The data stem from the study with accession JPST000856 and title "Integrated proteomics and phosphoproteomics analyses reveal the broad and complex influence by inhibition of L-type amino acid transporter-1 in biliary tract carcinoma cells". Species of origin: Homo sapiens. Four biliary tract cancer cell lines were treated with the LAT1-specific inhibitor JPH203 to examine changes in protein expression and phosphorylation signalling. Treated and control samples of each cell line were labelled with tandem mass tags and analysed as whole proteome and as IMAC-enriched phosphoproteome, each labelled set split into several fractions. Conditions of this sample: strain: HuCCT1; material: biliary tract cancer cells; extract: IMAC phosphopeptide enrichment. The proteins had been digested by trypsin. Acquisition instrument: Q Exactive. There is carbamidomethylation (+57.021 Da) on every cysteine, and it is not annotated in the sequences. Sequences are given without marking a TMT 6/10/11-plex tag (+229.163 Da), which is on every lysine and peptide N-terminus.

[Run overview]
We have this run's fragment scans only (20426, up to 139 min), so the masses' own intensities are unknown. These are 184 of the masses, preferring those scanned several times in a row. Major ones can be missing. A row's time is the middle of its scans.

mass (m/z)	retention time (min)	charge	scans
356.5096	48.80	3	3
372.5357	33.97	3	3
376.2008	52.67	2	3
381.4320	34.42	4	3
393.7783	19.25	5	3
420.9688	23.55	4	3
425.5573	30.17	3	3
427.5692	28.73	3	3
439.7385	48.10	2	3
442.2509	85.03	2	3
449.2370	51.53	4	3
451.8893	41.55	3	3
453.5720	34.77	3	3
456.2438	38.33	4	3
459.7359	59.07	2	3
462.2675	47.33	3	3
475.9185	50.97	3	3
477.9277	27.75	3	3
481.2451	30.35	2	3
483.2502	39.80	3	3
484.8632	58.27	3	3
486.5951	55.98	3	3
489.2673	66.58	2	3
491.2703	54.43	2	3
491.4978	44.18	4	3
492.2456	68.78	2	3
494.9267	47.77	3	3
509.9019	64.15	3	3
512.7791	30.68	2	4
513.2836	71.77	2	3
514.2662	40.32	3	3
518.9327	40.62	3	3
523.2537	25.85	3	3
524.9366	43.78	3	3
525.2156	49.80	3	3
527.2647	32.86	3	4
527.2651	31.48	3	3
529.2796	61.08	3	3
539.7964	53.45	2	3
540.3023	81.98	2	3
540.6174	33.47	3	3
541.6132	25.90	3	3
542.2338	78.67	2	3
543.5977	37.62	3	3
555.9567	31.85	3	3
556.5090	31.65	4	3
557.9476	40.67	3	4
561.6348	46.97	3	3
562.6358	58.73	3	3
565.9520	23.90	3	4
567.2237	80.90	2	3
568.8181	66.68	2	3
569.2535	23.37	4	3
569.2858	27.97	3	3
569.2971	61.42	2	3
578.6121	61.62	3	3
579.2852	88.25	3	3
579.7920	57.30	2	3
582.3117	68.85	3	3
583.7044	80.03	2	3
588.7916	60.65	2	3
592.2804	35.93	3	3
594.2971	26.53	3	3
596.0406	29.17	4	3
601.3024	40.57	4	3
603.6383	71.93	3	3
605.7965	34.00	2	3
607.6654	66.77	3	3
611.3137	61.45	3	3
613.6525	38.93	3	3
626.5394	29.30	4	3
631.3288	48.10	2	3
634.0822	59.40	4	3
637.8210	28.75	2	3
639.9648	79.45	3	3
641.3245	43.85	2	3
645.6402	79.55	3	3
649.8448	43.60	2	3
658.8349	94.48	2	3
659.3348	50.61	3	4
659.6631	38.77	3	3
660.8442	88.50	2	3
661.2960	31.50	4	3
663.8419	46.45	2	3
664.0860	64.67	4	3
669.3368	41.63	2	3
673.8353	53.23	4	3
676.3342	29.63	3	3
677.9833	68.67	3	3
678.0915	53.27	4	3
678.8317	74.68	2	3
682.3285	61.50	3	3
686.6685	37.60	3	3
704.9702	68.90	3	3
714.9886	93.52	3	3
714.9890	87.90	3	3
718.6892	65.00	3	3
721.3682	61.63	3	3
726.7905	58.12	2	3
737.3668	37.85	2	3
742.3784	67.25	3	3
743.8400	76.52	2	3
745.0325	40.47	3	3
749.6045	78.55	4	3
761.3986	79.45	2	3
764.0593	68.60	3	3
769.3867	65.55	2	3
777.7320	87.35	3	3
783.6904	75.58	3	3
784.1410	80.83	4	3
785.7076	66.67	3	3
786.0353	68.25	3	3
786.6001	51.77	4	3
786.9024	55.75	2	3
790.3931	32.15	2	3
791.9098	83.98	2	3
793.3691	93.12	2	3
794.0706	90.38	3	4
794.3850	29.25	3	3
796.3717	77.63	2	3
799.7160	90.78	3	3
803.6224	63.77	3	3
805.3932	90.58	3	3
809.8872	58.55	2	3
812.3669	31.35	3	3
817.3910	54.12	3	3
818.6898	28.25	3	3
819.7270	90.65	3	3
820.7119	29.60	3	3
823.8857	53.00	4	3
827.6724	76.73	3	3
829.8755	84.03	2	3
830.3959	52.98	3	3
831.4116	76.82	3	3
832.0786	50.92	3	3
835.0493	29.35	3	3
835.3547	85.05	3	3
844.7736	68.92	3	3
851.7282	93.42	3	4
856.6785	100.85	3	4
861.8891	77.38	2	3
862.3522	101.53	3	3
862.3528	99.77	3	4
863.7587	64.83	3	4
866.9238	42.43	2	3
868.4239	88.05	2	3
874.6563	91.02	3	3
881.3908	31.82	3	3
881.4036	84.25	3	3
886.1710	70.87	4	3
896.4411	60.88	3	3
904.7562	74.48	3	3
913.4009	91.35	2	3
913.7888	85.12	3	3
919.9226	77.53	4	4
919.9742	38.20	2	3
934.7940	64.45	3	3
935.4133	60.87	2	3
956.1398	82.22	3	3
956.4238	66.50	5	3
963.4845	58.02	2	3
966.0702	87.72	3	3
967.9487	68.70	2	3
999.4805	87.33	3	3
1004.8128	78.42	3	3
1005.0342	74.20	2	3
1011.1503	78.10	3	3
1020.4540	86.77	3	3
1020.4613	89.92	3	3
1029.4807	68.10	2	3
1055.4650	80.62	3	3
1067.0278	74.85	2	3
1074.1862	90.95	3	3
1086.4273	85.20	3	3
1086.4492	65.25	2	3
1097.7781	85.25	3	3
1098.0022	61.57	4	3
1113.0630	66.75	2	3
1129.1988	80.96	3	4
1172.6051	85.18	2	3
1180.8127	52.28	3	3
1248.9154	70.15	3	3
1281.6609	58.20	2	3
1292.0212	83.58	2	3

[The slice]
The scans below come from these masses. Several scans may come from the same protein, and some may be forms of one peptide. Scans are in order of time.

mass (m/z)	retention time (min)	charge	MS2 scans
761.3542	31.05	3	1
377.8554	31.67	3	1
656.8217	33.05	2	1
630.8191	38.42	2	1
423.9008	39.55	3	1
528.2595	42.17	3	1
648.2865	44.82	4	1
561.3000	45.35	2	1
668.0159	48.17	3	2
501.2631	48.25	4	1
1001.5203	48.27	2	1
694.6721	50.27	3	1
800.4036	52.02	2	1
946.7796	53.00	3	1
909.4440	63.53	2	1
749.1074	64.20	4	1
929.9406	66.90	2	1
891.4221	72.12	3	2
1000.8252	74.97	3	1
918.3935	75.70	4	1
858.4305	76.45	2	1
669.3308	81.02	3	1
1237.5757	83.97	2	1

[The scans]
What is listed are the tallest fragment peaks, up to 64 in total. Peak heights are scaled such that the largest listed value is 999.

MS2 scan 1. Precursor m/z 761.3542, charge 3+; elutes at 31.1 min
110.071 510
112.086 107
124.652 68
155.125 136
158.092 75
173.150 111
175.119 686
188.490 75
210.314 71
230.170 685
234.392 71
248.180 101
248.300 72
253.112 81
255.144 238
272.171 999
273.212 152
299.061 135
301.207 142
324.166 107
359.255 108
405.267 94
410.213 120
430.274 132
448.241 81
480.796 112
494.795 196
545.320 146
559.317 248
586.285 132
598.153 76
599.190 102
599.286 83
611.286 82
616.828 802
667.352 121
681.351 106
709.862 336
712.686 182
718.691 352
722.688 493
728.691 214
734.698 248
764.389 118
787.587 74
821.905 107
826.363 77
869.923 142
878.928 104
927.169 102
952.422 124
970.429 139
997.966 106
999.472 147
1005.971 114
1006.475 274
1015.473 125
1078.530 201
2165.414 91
Fragment ions:
mz,ion
175.119,y1 +R
272.171,y2 +P
301.207,b1 +A
430.274,b4++ +SKN
494.795,b5++ +E
559.317,b6++ +E
616.828,b7++ +D
681.351,b8++ +E
709.862,b9++ +G
821.905,b11++ +HS
878.928,b12++ +N
158.092,y1-NH3
255.144,y2-NH3
952.422,y9-H3PO4
869.923,b12-H2O++
273.212,a1
728.691,prec-H3PO4+++
110.071,immonium H
112.086,immonium R-NH3
230.170,whole tag
First choice: ASKNEEDEGHSNSS[Phospho]PR (fairly high, 90%); alternatively ASKNEEDEGHSNS[Phospho]SPR (very low, 5%)
Positional isomers that this scan does not fully resolve.
Protein: Heterogeneous nuclear ribonucleoprotein D0 (HNRNPD, Q14103)

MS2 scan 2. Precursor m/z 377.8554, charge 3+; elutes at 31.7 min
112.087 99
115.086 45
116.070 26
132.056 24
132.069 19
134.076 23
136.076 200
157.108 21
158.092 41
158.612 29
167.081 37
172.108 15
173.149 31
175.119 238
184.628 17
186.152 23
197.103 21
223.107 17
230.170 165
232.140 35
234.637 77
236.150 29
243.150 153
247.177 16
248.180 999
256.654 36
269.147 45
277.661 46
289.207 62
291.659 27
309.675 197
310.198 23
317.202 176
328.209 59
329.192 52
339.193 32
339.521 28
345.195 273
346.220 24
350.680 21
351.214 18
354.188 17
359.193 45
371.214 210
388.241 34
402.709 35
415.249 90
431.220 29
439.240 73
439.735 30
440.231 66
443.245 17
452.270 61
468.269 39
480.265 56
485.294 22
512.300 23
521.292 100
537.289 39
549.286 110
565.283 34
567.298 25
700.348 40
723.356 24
Fragment ions:
mz,ion
175.119,y1 +R
388.241,y3 +GR
485.294,y4 +P
243.150,y4++
317.202,b1 +S
480.265,b2 +Y
157.108,y1-H2O
158.092,y1-NH3
371.214,y3-NH3
468.269,y4-NH3
234.637,y4-NH3++
277.661,y5-H3PO4++
359.193,y6-H3PO4++
549.286,b3-H3PO4
289.207,a1
452.270,a2
345.195,prec-H3PO4+++
112.087,immonium R-NH3
136.076,immonium Y
230.170,whole tag
First choice: SYS[Phospho]PGRR (high, 99%)
Protein: Calcium homeostasis endoplasmic reticulum protein (CHERP, Q8IWX8)

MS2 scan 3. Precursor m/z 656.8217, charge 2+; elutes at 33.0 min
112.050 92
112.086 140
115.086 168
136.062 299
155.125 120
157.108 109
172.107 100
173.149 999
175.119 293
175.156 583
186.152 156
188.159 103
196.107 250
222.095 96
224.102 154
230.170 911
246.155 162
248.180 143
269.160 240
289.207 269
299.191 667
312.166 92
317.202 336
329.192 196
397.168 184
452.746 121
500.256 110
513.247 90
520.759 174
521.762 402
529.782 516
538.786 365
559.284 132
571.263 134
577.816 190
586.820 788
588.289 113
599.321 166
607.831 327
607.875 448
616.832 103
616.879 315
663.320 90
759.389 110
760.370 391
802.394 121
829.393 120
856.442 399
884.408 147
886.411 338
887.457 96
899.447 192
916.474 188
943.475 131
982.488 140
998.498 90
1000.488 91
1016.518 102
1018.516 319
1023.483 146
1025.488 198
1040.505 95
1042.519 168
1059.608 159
Fragment ions:
mz,ion
175.119,y1 +R
329.192,y3 +PG
916.474,y9
397.168,b1 +S[Phospho]
157.108,y1-H2O
312.166,y3-NH3
802.394,y8-NH3
899.447,y9-NH3
607.831,prec-H3PO4++
112.086,immonium R-NH3
230.170,whole tag
First choice: S[Phospho]PYGGGRPGR (fairly high, 90%)
Protein: Small ribosomal subunit protein uS4 (RPS9, P46781)

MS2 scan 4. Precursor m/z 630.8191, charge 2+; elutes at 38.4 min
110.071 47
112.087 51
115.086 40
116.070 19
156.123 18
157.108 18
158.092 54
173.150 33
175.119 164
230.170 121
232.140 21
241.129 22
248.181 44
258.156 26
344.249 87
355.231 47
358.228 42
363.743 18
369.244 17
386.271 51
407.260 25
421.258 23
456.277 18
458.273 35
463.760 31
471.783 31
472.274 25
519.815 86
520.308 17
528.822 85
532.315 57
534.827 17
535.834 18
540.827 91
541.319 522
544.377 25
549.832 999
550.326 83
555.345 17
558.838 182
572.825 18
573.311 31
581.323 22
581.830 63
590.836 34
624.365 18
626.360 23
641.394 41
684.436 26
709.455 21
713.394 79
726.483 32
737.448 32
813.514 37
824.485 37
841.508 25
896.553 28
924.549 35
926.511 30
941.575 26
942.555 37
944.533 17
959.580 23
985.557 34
Fragment ions:
mz,ion
175.119,y1 +R
386.271,b1 +R
157.108,y1-H2O
158.092,y1-NH3
258.156,y2-CH4SO
458.273,y4-CH4SO
456.277,b2-NH3
555.345,b3-NH3
641.394,b4-H3PO4
841.508,b6-H3PO4
421.258,b6-H3PO4++
544.377,a3
581.830,prec-H3PO4++
112.087,immonium R-NH3
230.170,whole tag
First choice: RSVS[Phospho]LSM[Oxidation]R (medium, 70%); alternatively RSVSLS[Phospho]M[Oxidation]R (very low, 15%)
Positional isomers that this scan does not fully resolve.
Protein: BCL2/adenovirus E1B 19 kDa protein-interacting protein 3-like (BNIP3L, O60238)

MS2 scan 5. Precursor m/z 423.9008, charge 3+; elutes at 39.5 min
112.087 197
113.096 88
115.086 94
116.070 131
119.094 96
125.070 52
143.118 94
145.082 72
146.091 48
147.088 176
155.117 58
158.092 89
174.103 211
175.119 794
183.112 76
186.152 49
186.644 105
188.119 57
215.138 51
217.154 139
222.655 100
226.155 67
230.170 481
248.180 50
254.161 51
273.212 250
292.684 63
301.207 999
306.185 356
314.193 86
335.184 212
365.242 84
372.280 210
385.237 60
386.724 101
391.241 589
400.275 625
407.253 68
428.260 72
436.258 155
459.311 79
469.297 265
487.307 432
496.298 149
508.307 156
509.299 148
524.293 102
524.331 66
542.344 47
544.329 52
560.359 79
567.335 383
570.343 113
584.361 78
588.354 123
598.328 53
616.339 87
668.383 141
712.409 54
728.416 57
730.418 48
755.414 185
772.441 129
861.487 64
Fragment ions:
mz,ion
175.119,y1 +R
487.307,y4 +VGR
588.354,y5 +T
158.092,y1-NH3
314.193,y2-NH3
469.297,y4-H2O
570.343,y5-H2O
728.416,y7-H3PO4
584.361,b4-H3PO4
391.241,prec-H3PO4+++
112.087,immonium R-NH3
230.170,whole tag
First choice: TIGT[Phospho]TVGRR (low, 55%); alternatively T[Phospho]IGTTVGRR (very low, 20%); alternatively TIGTT[Phospho]VGRR (very low, 20%)
Positional isomers that this scan does not fully resolve.
Protein: Fos-related antigen 2 (FOSL2, P15408)

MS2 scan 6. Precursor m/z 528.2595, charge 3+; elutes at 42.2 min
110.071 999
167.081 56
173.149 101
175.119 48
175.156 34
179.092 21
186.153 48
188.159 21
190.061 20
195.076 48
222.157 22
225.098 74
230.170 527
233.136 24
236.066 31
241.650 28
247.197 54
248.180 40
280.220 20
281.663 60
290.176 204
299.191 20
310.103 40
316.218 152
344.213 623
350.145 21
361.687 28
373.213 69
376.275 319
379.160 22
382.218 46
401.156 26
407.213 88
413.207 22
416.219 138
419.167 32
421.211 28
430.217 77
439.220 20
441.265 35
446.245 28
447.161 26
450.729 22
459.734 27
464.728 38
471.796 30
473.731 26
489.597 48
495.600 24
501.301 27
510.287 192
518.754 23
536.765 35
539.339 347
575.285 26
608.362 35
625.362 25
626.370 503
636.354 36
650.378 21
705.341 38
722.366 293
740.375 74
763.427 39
Fragment ions:
mz,ion
376.275,y1 +K
539.339,y2 +Y
626.370,y3 +S
763.427,y4 +H
382.218,y4++
344.213,b1 +N
441.265,b2 +P
608.362,y3-H2O
373.213,y4-H2O++
510.287,b3-H3PO4
722.366,b5-H3PO4
430.217,b6-H3PO4++
473.731,b7-H3PO4++
316.218,a1
495.600,prec-H3PO4+++
225.098,int HS
350.145,int PDH
110.071,immonium H
230.170,whole tag
First choice: NPS[Phospho]PDHSYK (high, 99%)
Protein: U2 small nuclear ribonucleoprotein auxiliary factor 35 kDa subunit-related protein 2 (ZRSR2, Q15696)

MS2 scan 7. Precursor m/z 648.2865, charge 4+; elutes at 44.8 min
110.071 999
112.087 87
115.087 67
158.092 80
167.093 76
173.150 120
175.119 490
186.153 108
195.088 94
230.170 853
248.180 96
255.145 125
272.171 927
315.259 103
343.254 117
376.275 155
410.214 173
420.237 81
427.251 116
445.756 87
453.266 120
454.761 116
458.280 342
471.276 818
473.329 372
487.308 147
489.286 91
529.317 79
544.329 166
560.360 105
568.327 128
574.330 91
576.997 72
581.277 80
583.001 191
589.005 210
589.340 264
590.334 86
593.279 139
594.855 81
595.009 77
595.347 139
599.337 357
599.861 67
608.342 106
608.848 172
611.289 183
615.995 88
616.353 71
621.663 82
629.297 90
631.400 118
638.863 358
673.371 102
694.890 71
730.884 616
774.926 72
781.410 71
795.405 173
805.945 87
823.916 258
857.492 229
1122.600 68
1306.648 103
Fragment ions:
mz,ion
175.119,y1 +R
272.171,y2 +P
343.254,b1 +I
458.280,b2 +D
529.317,b3 +A
616.353,b4 +S
487.308,b5++ +K
544.329,b6++ +N
608.848,b7++ +E
673.371,b8++ +E
730.884,b9++ +D
795.405,b10++ +E
823.916,b11++ +G
158.092,y1-NH3
255.145,y2-NH3
315.259,a1
167.093,int GH-CO
195.088,int GH
110.071,immonium H
112.087,immonium R-NH3
230.170,whole tag
First choice: IDASKNEEDEGHS[Phospho]NSS[Phospho]PR (low, 55%); alternatively IDASKNEEDEGHSNS[Phospho]S[Phospho]PR (very low, 35%); alternatively IDASKNEEDEGHS[Phospho]NS[Phospho]SPR (very low, 5%)
Positional isomers that this scan does not fully resolve.
Protein: Heterogeneous nuclear ribonucleoprotein D0 (HNRNPD, Q14103)

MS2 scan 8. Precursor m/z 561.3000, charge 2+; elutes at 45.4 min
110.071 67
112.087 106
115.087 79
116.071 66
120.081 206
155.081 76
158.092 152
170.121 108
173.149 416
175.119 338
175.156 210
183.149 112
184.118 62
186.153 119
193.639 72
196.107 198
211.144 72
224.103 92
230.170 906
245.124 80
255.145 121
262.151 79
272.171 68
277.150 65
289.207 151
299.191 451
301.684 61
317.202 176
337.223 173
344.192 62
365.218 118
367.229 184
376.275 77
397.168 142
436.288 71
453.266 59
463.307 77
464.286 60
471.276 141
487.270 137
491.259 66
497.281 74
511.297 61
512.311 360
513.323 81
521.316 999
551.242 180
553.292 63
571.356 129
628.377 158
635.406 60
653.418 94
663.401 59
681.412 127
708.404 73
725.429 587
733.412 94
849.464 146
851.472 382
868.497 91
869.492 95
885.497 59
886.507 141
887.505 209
Fragment ions:
mz,ion
175.119,y1 +R
262.151,y2 +S
571.356,y5 +PIV
628.377,y6 +G
725.429,y7 +P
397.168,b1 +S[Phospho]
551.242,b3 +PG
158.092,y1-NH3
245.124,y2-NH3
344.192,y3-NH3
708.404,y7-NH3
453.266,b3-H3PO4
663.401,b5-H3PO4
512.311,prec-H3PO4++
365.218,int PGPI
464.286,int PGPIV
112.087,immonium R-NH3
230.170,whole tag
First choice: S[Phospho]PGPIVSR (high, 99%)
Protein: Zinc finger C3HC-type protein 1 (ZC3HC1, Q86WB0)

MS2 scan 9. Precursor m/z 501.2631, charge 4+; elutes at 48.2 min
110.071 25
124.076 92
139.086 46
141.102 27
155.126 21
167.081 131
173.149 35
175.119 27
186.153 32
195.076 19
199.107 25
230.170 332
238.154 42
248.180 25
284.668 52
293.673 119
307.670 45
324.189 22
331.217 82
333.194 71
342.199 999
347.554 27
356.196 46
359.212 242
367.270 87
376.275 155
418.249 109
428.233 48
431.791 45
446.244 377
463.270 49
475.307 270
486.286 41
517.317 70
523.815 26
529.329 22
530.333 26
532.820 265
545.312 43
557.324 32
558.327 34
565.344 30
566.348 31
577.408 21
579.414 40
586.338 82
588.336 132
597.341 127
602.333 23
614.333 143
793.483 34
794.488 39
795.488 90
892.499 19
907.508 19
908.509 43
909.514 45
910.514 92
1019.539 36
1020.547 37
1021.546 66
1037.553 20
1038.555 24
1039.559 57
Fragment ions:
mz,ion
376.275,y1 +K
367.270,y2++ +K
431.791,y3++ +E
475.307,y4++ +S
532.820,y5++ +D
597.341,y6++ +E
359.212,b1 +E
446.244,b2 +S
545.312,b3 +V
523.815,y5-H2O++
588.336,y6-H2O++
428.233,b2-H2O
614.333,b4-H3PO4
331.217,a1
418.249,a2
517.317,a3
230.170,whole tag
First choice: ESVS[Phospho]PEDSEKK (high, 99%)
Protein: Replication factor C subunit 1 (RFC1, P35251)

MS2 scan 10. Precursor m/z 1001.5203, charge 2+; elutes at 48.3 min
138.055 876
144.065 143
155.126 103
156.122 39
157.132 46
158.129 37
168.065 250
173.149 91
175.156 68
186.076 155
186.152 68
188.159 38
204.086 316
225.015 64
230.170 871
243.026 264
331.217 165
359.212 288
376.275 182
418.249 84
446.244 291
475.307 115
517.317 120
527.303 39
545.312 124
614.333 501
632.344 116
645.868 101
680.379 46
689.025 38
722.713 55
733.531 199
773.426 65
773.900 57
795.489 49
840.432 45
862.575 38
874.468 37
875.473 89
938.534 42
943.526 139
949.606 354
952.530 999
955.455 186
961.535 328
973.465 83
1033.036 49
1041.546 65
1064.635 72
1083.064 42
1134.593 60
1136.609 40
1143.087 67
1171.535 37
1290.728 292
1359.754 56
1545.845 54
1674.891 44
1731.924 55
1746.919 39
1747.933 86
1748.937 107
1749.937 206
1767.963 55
Same neutral mass as scan 9, at another charge and at about the same time. Shared peaks include scan 9's b1, b2, b3 and y1.
Fragment ions:
mz,ion
376.275,y1 +K
733.531,y2 +K
862.575,y3 +E
949.606,y4 +S
1064.635,y5 +D
1290.728,y7 +PE
645.868,y7++
359.212,b1 +E
446.244,b2 +S
545.312,b3 +V
1359.754,y8-H3PO4
680.379,y8-H3PO4++
1545.845,y10-H3PO4
773.426,y10-H3PO4++
527.303,b3-H2O
614.333,b4-H3PO4
840.432,b6-H3PO4
955.455,b7-H3PO4
1171.535,b9-H3PO4
331.217,a1
418.249,a2
517.317,a3
952.530,prec-H3PO4++
230.170,whole tag
First choice: ESVS[Phospho]PEDSEKK (high, 99%)
Protein: Replication factor C subunit 1 (RFC1, P35251)

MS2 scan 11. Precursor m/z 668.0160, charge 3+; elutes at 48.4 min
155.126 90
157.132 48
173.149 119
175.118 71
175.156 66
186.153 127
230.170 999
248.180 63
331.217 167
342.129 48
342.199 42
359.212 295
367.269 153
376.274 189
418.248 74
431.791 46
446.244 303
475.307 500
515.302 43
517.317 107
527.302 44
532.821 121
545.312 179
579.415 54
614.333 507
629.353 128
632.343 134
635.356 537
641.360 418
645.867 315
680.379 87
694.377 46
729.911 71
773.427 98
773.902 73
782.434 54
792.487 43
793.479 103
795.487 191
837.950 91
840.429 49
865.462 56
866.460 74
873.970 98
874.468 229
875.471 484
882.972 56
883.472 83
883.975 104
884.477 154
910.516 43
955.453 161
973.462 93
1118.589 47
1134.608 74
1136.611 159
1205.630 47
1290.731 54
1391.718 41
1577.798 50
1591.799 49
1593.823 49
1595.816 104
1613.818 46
The same neutral mass as scan 10, at another charge and at about the same time. Recurring here: scan 10's b1, b2, b3, y1, y7 and y7++.
Fragment ions:
mz,ion
376.274,y1 +K
367.269,y2++ +K
431.791,y3++ +E
475.307,y4++ +S
532.821,y5++ +D
1290.731,y7 +PE
645.867,y7++
359.212,b1 +E
446.244,b2 +S
545.312,b3 +V
680.379,y8-H3PO4++
729.911,y9-H3PO4++
773.427,y10-H3PO4++
527.302,b3-H2O
614.333,b4-H3PO4
840.429,b6-H3PO4
955.453,b7-H3PO4
331.217,a1
418.248,a2
517.317,a3
635.356,prec-H3PO4+++
342.129,int PED
230.170,whole tag
First choice: ESVS[Phospho]PEDSEKK (high, 99%)
Protein: Replication factor C subunit 1 (RFC1, P35251)

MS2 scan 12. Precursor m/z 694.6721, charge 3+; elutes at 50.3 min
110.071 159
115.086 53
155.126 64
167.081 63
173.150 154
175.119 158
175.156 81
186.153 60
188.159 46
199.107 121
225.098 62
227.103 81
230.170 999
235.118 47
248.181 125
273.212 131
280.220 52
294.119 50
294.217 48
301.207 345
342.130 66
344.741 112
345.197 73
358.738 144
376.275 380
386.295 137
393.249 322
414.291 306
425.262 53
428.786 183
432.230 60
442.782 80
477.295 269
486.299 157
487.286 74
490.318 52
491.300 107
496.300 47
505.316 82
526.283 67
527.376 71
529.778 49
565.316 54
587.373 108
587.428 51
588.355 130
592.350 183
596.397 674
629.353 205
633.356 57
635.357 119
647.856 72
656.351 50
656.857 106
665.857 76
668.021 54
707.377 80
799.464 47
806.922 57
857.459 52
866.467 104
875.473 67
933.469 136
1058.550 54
Fragment ions:
mz,ion
376.275,y1 +K
505.316,y2 +E
592.350,y3 +S
707.377,y4 +D
933.469,y6 +PE
587.428,b1 +K
294.217,b1++
358.738,b2++ +E
393.249,b3-H3PO4++
442.782,b4-H3PO4++
526.283,b5-H3PO4++
230.170,whole tag
First choice: KES[Phospho]VS[Phospho]PEDSEK (high, 99%)
Protein: Replication factor C subunit 1 (RFC1, P35251)

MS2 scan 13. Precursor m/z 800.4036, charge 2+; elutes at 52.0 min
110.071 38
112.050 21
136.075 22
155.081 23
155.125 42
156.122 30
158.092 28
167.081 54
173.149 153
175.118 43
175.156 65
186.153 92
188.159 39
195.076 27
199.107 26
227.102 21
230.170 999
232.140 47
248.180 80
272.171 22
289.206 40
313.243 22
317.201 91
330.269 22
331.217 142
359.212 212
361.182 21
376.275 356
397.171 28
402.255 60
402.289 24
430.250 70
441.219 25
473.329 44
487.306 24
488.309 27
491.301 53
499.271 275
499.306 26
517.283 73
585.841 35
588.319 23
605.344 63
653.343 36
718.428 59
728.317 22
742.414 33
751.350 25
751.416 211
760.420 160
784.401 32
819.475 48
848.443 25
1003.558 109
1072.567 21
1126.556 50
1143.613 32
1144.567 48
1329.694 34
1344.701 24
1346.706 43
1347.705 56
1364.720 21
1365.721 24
Fragment ions:
mz,ion
376.275,y1 +K
491.301,y2 +D
605.344,y3 +N
718.428,y4 +L
819.475,y5 +T
1003.558,y7 +PS
359.212,b1 +E
430.250,b2 +A
588.319,y3-NH3
1143.613,y9-H3PO4
499.271,b3-H3PO4
784.401,b6-H3PO4
1126.556,b9-H3PO4
331.217,a1
402.255,a2
751.416,prec-H3PO4++
230.170,whole tag
First choice: EAS[Phospho]PSTLNDK (fairly high, 90%); alternatively EASPS[Phospho]TLNDK (very low, 10%)
Positional isomers that this scan does not fully resolve.
Protein: Ataxin-1 (ATXN1, P54253)

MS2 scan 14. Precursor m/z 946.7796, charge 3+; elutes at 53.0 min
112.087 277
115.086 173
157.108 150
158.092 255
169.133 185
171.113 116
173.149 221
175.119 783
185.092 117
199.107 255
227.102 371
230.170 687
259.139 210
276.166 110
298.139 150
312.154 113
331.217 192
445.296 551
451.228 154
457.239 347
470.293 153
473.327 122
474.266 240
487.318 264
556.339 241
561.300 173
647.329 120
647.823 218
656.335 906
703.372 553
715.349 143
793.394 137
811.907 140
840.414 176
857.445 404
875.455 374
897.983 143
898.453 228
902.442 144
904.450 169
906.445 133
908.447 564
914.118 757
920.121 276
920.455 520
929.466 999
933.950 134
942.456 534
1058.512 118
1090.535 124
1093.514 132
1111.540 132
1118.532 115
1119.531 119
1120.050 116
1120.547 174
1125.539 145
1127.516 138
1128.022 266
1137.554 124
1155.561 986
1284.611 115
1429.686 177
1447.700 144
Fragment ions:
mz,ion
175.119,y1 +R
276.166,y2 +T
474.266,y4 +PT
561.300,y5 +S
703.372,y7 +AA
929.466,y9 +PE
1058.512,y10 +E
1155.561,y11 +P
656.335,y12++ +R
811.907,y15++ +PVD
942.456,y18++ +SSS
331.217,b1 +T
487.318,b2 +R
157.108,y1-H2O
158.092,y1-NH3
259.139,y2-NH3
457.239,y4-NH3
1137.554,y11-H2O
647.329,y12-H2O++
647.823,y12-NH3++
933.950,y18-NH3++
1127.516,y21-H3PO4++
470.293,b2-NH3
556.339,b3-H3PO4
857.445,b5-H3PO4
1118.532,b8-H3PO4
1429.686,b11-H3PO4
715.349,b11-H3PO4++
793.394,b12-H3PO4++
906.445,b14-H3PO4++
1090.535,b18-H3PO4++
914.118,prec-H3PO4+++
171.113,int PT-CO
185.092,int SP
199.107,int PT
227.102,int PE
298.139,int PEA
312.154,int PVD
112.087,immonium R-NH3
230.170,whole tag
1119.531,b8-H3PO4 M+1
1128.022,y21-H3PO4++ M+1
First choice: TRS[Phospho]WDSSSPVDRPEPEAASPTTR (low, 50%); alternatively TRSWDSSS[Phospho]PVDRPEPEAASPTTR (very low, 25%); alternatively TRSWDS[Phospho]SSPVDRPEPEAASPTTR (very low, 15%); alternatively TRSWDSS[Phospho]SPVDRPEPEAASPTTR (very low, 10%)
Positional isomers that this scan does not fully resolve.
Protein: Zinc finger C3HC-type protein 1 (ZC3HC1, Q86WB0)

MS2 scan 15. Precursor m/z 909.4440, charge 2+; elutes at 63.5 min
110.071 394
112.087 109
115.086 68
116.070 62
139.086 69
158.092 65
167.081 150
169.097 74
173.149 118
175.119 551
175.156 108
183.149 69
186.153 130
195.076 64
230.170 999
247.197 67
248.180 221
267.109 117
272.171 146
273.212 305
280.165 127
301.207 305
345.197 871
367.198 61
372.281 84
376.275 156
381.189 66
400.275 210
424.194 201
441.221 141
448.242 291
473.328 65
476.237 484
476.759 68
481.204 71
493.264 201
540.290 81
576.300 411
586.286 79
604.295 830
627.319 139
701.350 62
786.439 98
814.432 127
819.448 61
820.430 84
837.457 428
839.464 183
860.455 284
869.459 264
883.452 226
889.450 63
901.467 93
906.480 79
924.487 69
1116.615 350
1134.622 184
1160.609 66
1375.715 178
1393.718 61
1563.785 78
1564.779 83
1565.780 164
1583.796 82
Fragment ions:
mz,ion
175.119,y1 +R
441.221,y3 +HE
540.290,y4 +V
627.319,y5 +S
837.457,y7 +PI
345.197,b1 +D
476.237,b2 +M
604.295,b3 +Q
701.350,b4 +P
814.432,b5 +L
158.092,y1-NH3
424.194,y3-NH3
819.448,y7-H2O
820.430,y7-NH3
906.480,y8-H3PO4
1116.615,y10-H3PO4
1375.715,y12-H3PO4
586.286,b3-H2O
883.452,b6-H3PO4
448.242,a2
576.300,a3
786.439,a5
860.455,prec-H3PO4++
267.109,int HE
110.071,immonium H
112.087,immonium R-NH3
230.170,whole tag
First choice: DMQPLS[Phospho]PISVHER (high, 99%)
Protein: Retinoblastoma-like protein 1 (RBL1, P28749)

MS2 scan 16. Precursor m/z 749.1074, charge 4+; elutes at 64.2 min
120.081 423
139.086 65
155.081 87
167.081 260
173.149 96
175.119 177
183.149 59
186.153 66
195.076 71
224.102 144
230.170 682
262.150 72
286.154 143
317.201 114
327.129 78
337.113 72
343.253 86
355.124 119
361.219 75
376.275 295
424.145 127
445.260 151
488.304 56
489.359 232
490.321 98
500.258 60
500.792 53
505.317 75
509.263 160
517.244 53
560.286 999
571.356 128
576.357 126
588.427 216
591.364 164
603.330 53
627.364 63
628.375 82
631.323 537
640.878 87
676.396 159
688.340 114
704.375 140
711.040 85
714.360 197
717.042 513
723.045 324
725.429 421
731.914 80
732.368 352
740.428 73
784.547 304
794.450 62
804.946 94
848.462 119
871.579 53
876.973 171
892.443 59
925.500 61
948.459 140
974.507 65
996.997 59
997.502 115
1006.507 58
Relative to scan 8, the neutral mass is about 1871.82 Da heavier. Recurring here: scan 8's y1, y2, y5, y6 and y7.
Fragment ions:
mz,ion
175.119,y1 +R
262.150,y2 +S
361.219,y3 +V
571.356,y5 +PI
628.375,y6 +G
725.429,y7 +P
317.201,b1 +S
445.260,b2 +Q
560.286,b3 +D
631.323,b4 +A
732.368,b5 +T
794.450,y8-H3PO4
576.357,y9-H3PO4++
640.878,y10-H3PO4++
676.396,y11-H3PO4++
740.428,y12-H3PO4++
804.946,y13-H3PO4++
848.462,y14-H3PO4++
876.973,y15-H3PO4++
925.500,y16-H3PO4++
714.360,b5-H2O
948.459,b7-H3PO4
603.330,a4
704.375,a5
155.081,int PG
120.081,immonium F
230.170,whole tag
First choice: SQDATFS[Phospho]PGSEQAEKS[Phospho]PGPIVSR (high, 99%)
Protein: Zinc finger C3HC-type protein 1 (ZC3HC1, Q86WB0)

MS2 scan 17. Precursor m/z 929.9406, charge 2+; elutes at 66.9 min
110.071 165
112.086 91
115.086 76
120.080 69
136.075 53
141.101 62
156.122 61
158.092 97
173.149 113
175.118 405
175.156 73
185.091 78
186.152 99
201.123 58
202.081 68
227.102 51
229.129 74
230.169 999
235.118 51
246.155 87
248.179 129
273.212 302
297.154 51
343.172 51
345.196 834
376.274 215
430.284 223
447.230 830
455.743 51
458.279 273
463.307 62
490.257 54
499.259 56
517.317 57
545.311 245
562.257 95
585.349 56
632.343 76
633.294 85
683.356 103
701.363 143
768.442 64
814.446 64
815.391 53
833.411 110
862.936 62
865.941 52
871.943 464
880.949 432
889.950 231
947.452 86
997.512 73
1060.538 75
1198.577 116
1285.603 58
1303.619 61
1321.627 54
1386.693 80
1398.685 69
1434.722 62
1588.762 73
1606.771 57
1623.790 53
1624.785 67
Fragment ions:
mz,ion
175.118,y1 +R
246.155,y2 +A
447.230,y4 +SN
562.257,y5 +D
633.294,y6 +A
833.411,y8 +SL
947.452,y9 +N
1060.538,y10 +L
345.196,b1 +D
458.279,b2 +I
545.311,b3 +S
632.343,b4 +S
158.092,y1-NH3
229.129,y2-NH3
343.172,y3-NH3
815.391,y8-H2O
1303.619,y13-H3PO4
701.363,b5-H3PO4
814.446,b6-H3PO4
430.284,a2
517.317,a3
880.949,prec-H3PO4++
201.123,int IS
202.081,int NS
112.086,immonium R-NH3
230.169,whole tag
First choice: DISSS[Phospho]LNSLADSNAR (fairly high, 95%)
Protein: Metastasis-associated protein MTA2 (MTA2, O94776)

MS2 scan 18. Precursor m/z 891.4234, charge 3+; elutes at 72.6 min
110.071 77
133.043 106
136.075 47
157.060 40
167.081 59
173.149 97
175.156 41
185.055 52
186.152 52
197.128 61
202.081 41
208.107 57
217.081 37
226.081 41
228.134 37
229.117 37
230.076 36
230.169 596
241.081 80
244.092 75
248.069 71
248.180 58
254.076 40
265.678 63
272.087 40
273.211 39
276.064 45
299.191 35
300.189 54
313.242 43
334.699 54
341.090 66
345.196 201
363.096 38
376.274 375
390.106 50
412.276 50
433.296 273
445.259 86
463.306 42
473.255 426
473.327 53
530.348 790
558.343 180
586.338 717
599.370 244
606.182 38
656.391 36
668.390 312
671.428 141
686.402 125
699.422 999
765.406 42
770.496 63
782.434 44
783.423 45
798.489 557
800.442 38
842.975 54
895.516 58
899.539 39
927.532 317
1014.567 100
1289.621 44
Fragment ions:
mz,ion
376.274,y1 +K
433.296,y2 +G
530.348,y3 +P
265.678,y3++
345.196,b1 +D
473.255,b2 +Q
586.338,b3 +L
699.422,b4 +L
798.489,b5 +V
927.532,b6 +E
1014.567,b7 +S
1289.621,b9 +CD
599.370,y4-H3PO4
300.189,y4-H3PO4++
686.402,y5-H3PO4
800.442,y6-H3PO4
445.259,a2
558.343,a3
671.428,a4
770.496,a5
899.539,a6
202.081,int NS
217.081,int ES
226.081,int NE-H2O
228.134,int LN
229.117,int VE
230.076,int DN
244.092,int NE
248.069,int SC
276.064,int CD
363.096,int SCD
390.106,int CDN
133.043,immonium C(cam)
230.169,whole tag
First choice: DQLLVESCDNEELNSS[Phospho]PGK (high, 98%)
Protein: Rho guanine nucleotide exchange factor 26 (ARHGEF26, Q96DR7)

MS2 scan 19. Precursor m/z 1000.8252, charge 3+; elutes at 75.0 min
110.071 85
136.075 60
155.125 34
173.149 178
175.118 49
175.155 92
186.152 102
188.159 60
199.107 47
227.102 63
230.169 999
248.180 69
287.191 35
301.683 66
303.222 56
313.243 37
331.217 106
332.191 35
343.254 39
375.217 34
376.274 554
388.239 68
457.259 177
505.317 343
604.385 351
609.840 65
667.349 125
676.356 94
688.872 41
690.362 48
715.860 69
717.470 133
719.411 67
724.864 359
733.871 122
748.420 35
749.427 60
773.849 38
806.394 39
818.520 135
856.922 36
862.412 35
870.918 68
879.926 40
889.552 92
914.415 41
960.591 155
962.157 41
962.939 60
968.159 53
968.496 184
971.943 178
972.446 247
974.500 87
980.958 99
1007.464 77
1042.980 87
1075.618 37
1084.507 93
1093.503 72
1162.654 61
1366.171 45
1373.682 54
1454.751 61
Fragment ions:
mz,ion
376.274,y1 +K
505.317,y2 +Q[Deamidated]
604.385,y3 +V
717.470,y4 +I
331.217,b1 +T
388.239,b2 +G
676.356,b9++
733.871,b10++ +D
879.926,b12++ +YE
980.958,b14++ +SD
457.259,b3-H2O
609.840,b8-H2O++
667.349,b9-H2O++
724.864,b10-H2O++
806.394,b11-H2O++
870.918,b12-H2O++
971.943,b14-H2O++
972.446,b14-NH3++
1007.464,b15-H2O++
1042.980,b16-H2O++
1093.503,b17-H3PO4++
303.222,a1
968.159,prec-H3PO4+++
136.075,immonium Y
230.169,whole tag
First choice: TGSTSSKEDDYESDAAT[Phospho]IVQ[Deamidated]K (very low, 35%); alternatively TGS[Phospho]TSSKEDDYESDAATIVQK selected as M+1 (very low, 30%)
Protein: E3 ubiquitin-protein ligase UBR4 (UBR4, Q5T4S7), if the peptide is right

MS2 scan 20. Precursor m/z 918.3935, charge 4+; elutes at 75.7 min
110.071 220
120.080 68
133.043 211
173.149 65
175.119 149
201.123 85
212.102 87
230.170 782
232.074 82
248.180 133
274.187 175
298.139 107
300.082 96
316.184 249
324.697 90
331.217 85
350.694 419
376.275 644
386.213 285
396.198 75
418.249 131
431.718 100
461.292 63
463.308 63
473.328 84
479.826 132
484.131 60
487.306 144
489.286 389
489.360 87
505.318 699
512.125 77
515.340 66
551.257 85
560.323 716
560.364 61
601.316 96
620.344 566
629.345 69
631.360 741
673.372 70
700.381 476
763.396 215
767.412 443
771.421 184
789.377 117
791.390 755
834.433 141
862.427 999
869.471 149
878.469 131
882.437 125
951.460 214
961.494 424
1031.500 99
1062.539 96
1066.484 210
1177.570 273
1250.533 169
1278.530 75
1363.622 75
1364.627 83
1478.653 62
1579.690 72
Fragment ions:
mz,ion
175.119,y1 +R
274.187,y2 +V
601.316,b4
789.377,b6 +MG
1031.500,b8 +LE
110.071,immonium H
120.080,immonium F
230.170,whole tag
First choice: AGQDMGLEHGFEKPLDSAM[Oxidation]S[Phospho]AEEDT[Phospho]DVR selected as M+1 (very low, 10%); alternatively AGQDMGLEHGFEKPLDS[Phospho]AM[Oxidation]S[Phospho]AEEDTDVR selected as M+1 (very low, 5%); alternatively AGQDMGLEHGFEKPLDS[Phospho]AM[Oxidation]SAEEDT[Phospho]DVR selected as M+1 (very low, 5%)
Positional isomers that this scan does not fully resolve.
Protein: M-phase phosphoprotein 8 (MPHOSPH8, Q99549), if the peptide is right

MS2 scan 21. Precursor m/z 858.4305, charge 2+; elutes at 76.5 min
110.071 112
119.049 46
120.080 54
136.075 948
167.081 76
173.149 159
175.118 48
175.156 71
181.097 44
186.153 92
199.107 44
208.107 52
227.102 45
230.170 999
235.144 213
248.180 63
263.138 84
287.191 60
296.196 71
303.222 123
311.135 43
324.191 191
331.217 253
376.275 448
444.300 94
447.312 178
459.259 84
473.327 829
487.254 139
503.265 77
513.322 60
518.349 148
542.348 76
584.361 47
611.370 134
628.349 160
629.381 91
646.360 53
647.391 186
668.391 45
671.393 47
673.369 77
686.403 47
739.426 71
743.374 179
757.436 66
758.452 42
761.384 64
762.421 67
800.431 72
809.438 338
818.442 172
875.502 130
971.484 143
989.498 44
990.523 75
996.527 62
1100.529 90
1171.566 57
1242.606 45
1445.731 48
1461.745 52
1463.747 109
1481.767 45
Fragment ions:
mz,ion
376.275,y1 +K
447.312,y2 +A
518.349,y3 +A
647.391,y4 +E
762.421,y5 +D
875.502,y6 +L
990.523,y7 +D
331.217,b1 +T
444.300,b2 +L
629.381,y4-H2O
487.254,y7-NH3++
513.322,b3-H3PO4
628.349,b4-H3PO4
743.374,b5-H3PO4
971.484,b7-H3PO4
1100.529,b8-H3PO4
1171.566,b9-H3PO4
1242.606,b10-H3PO4
303.222,a1
809.438,prec-H3PO4++
230.170,whole tag
First choice: TLS[Phospho]DDLDEAAK (high, 99%)
Protein: RNA cytidine acetyltransferase (NAT10, Q9H0A0)

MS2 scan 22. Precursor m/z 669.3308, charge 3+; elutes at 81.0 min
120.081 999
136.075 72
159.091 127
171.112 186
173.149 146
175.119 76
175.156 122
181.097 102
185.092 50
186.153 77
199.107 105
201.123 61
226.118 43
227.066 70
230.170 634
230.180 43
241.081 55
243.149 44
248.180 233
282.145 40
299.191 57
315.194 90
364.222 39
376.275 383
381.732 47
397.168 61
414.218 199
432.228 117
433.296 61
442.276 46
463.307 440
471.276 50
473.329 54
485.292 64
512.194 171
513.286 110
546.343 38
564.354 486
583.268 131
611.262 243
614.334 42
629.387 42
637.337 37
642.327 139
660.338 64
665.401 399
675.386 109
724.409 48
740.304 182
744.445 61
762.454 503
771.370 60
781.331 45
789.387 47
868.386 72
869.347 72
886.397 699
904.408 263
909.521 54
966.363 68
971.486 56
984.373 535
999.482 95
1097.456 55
Fragment ions:
mz,ion
376.275,y1 +K
463.307,y2 +S
564.354,y3 +T
665.401,y4 +T
762.454,y5 +P
381.732,y5++
909.521,y6 +F
397.168,b1 +S[Phospho]
512.194,b2 +D
611.262,b3 +V
740.304,b4 +E
869.347,b5 +E
984.373,b6 +D
1097.456,b7 +I
546.343,y3-H2O
744.445,y5-H2O
414.218,b2-H3PO4
513.286,b3-H3PO4
642.327,b4-H3PO4
771.370,b5-H3PO4
886.397,b6-H3PO4
966.363,b6-H2O
999.482,b7-H3PO4
583.268,a3
171.112,int PT-CO
181.097,int PT-H2O
199.107,int PT
120.081,immonium F
230.170,whole tag
First choice: S[Phospho]DVEEDIFPTTSK (high, 99%)
Protein: Double-strand break repair protein MRE11 (MRE11, P49959)

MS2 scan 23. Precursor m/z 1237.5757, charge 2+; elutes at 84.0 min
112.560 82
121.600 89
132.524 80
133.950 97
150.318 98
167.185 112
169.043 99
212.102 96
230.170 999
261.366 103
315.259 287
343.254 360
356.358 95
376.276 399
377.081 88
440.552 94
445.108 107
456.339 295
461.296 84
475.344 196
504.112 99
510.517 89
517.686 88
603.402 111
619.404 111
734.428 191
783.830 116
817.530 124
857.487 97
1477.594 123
Fragment ions:
mz,ion
376.276,y1 +K
475.344,y2 +V
603.402,y3 +Q
817.530,y5 +TL
343.254,b1 +I
456.339,b2 +I
619.404,b3 +Y
734.428,b4 +D
315.259,a1
230.170,whole tag
First choice: IIYDS[Phospho]DSES[Phospho]EETLQVK (low, 45%); alternatively IIYDS[Phospho]DS[Phospho]ESEETLQVK (very low, 35%); alternatively IIYDSDS[Phospho]ES[Phospho]EETLQVK (very low, 15%)
Positional isomers that this scan does not fully resolve.
Protein: Replication factor C subunit 1 (RFC1, P35251)

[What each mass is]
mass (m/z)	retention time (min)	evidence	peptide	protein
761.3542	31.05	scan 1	ASKNEEDEGHSNSS[Phospho]PR (site uncertain)	HNRNPD
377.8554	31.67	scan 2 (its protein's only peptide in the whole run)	SYS[Phospho]PGRR	CHERP (rests on one peptide)
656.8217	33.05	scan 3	S[Phospho]PYGGGRPGR	RPS9
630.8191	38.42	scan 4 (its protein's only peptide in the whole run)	RSVS[Phospho]LSM[Oxidation]R (site uncertain)	BNIP3L (rests on one peptide)
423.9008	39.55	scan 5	TIGT[Phospho]TVGRR (site uncertain)	FOSL2
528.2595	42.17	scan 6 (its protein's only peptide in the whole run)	NPS[Phospho]PDHSYK	ZRSR2 (rests on one peptide)
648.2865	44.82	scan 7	IDASKNEEDEGHS[Phospho]NSS[Phospho]PR (site uncertain)	HNRNPD
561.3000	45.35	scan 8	S[Phospho]PGPIVSR	ZC3HC1
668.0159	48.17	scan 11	ESVS[Phospho]PEDSEKK	RFC1
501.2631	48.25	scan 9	ESVS[Phospho]PEDSEKK	RFC1
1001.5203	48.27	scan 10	ESVS[Phospho]PEDSEKK	RFC1
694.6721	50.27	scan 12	KES[Phospho]VS[Phospho]PEDSEK	RFC1
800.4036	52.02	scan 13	EAS[Phospho]PSTLNDK (site uncertain)	ATXN1
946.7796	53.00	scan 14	TRS[Phospho]WDSSSPVDRPEPEAASPTTR (site uncertain)	ZC3HC1
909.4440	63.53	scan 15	DMQPLS[Phospho]PISVHER	RBL1
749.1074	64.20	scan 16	SQDATFS[Phospho]PGSEQAEKS[Phospho]PGPIVSR	ZC3HC1
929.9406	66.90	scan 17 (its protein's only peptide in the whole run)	DISSS[Phospho]LNSLADSNAR	MTA2 (rests on one peptide)
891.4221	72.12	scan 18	DQLLVESCDNEELNSS[Phospho]PGK	ARHGEF26
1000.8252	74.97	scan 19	TGSTSSKEDDYESDAAT[Phospho]IVQ[Deamidated]K (only a guess)	UBR4, if the peptide is right
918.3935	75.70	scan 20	AGQDMGLEHGFEKPLDSAM[Oxidation]S[Phospho]AEEDT[Phospho]DVR selected as M+1 (only a guess)	MPHOSPH8, if the peptide is right
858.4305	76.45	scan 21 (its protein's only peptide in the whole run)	TLS[Phospho]DDLDEAAK	NAT10 (rests on one peptide)
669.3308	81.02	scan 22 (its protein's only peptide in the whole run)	S[Phospho]DVEEDIFPTTSK	MRE11 (rests on one peptide)
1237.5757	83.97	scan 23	IIYDS[Phospho]DSES[Phospho]EETLQVK (site uncertain)	RFC1

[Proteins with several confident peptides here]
- Scans 1 and 7: 2 peptides of Heterogeneous nuclear ribonucleoprotein D0 (HNRNPD, Q14103). These scans cover residues 68-85 of its 355 residues.
- Scans 8, 14 and 16: 3 peptides of Zinc finger C3HC-type protein 1 (ZC3HC1, Q86WB0). These scans cover residues 329-374 of its 502 residues.
- Scans 9, 10, 11, 12 and 23: 3 peptides of Replication factor C subunit 1 (RFC1, P35251). These scans cover residues 65-80 and 364-375 of its 1148 residues.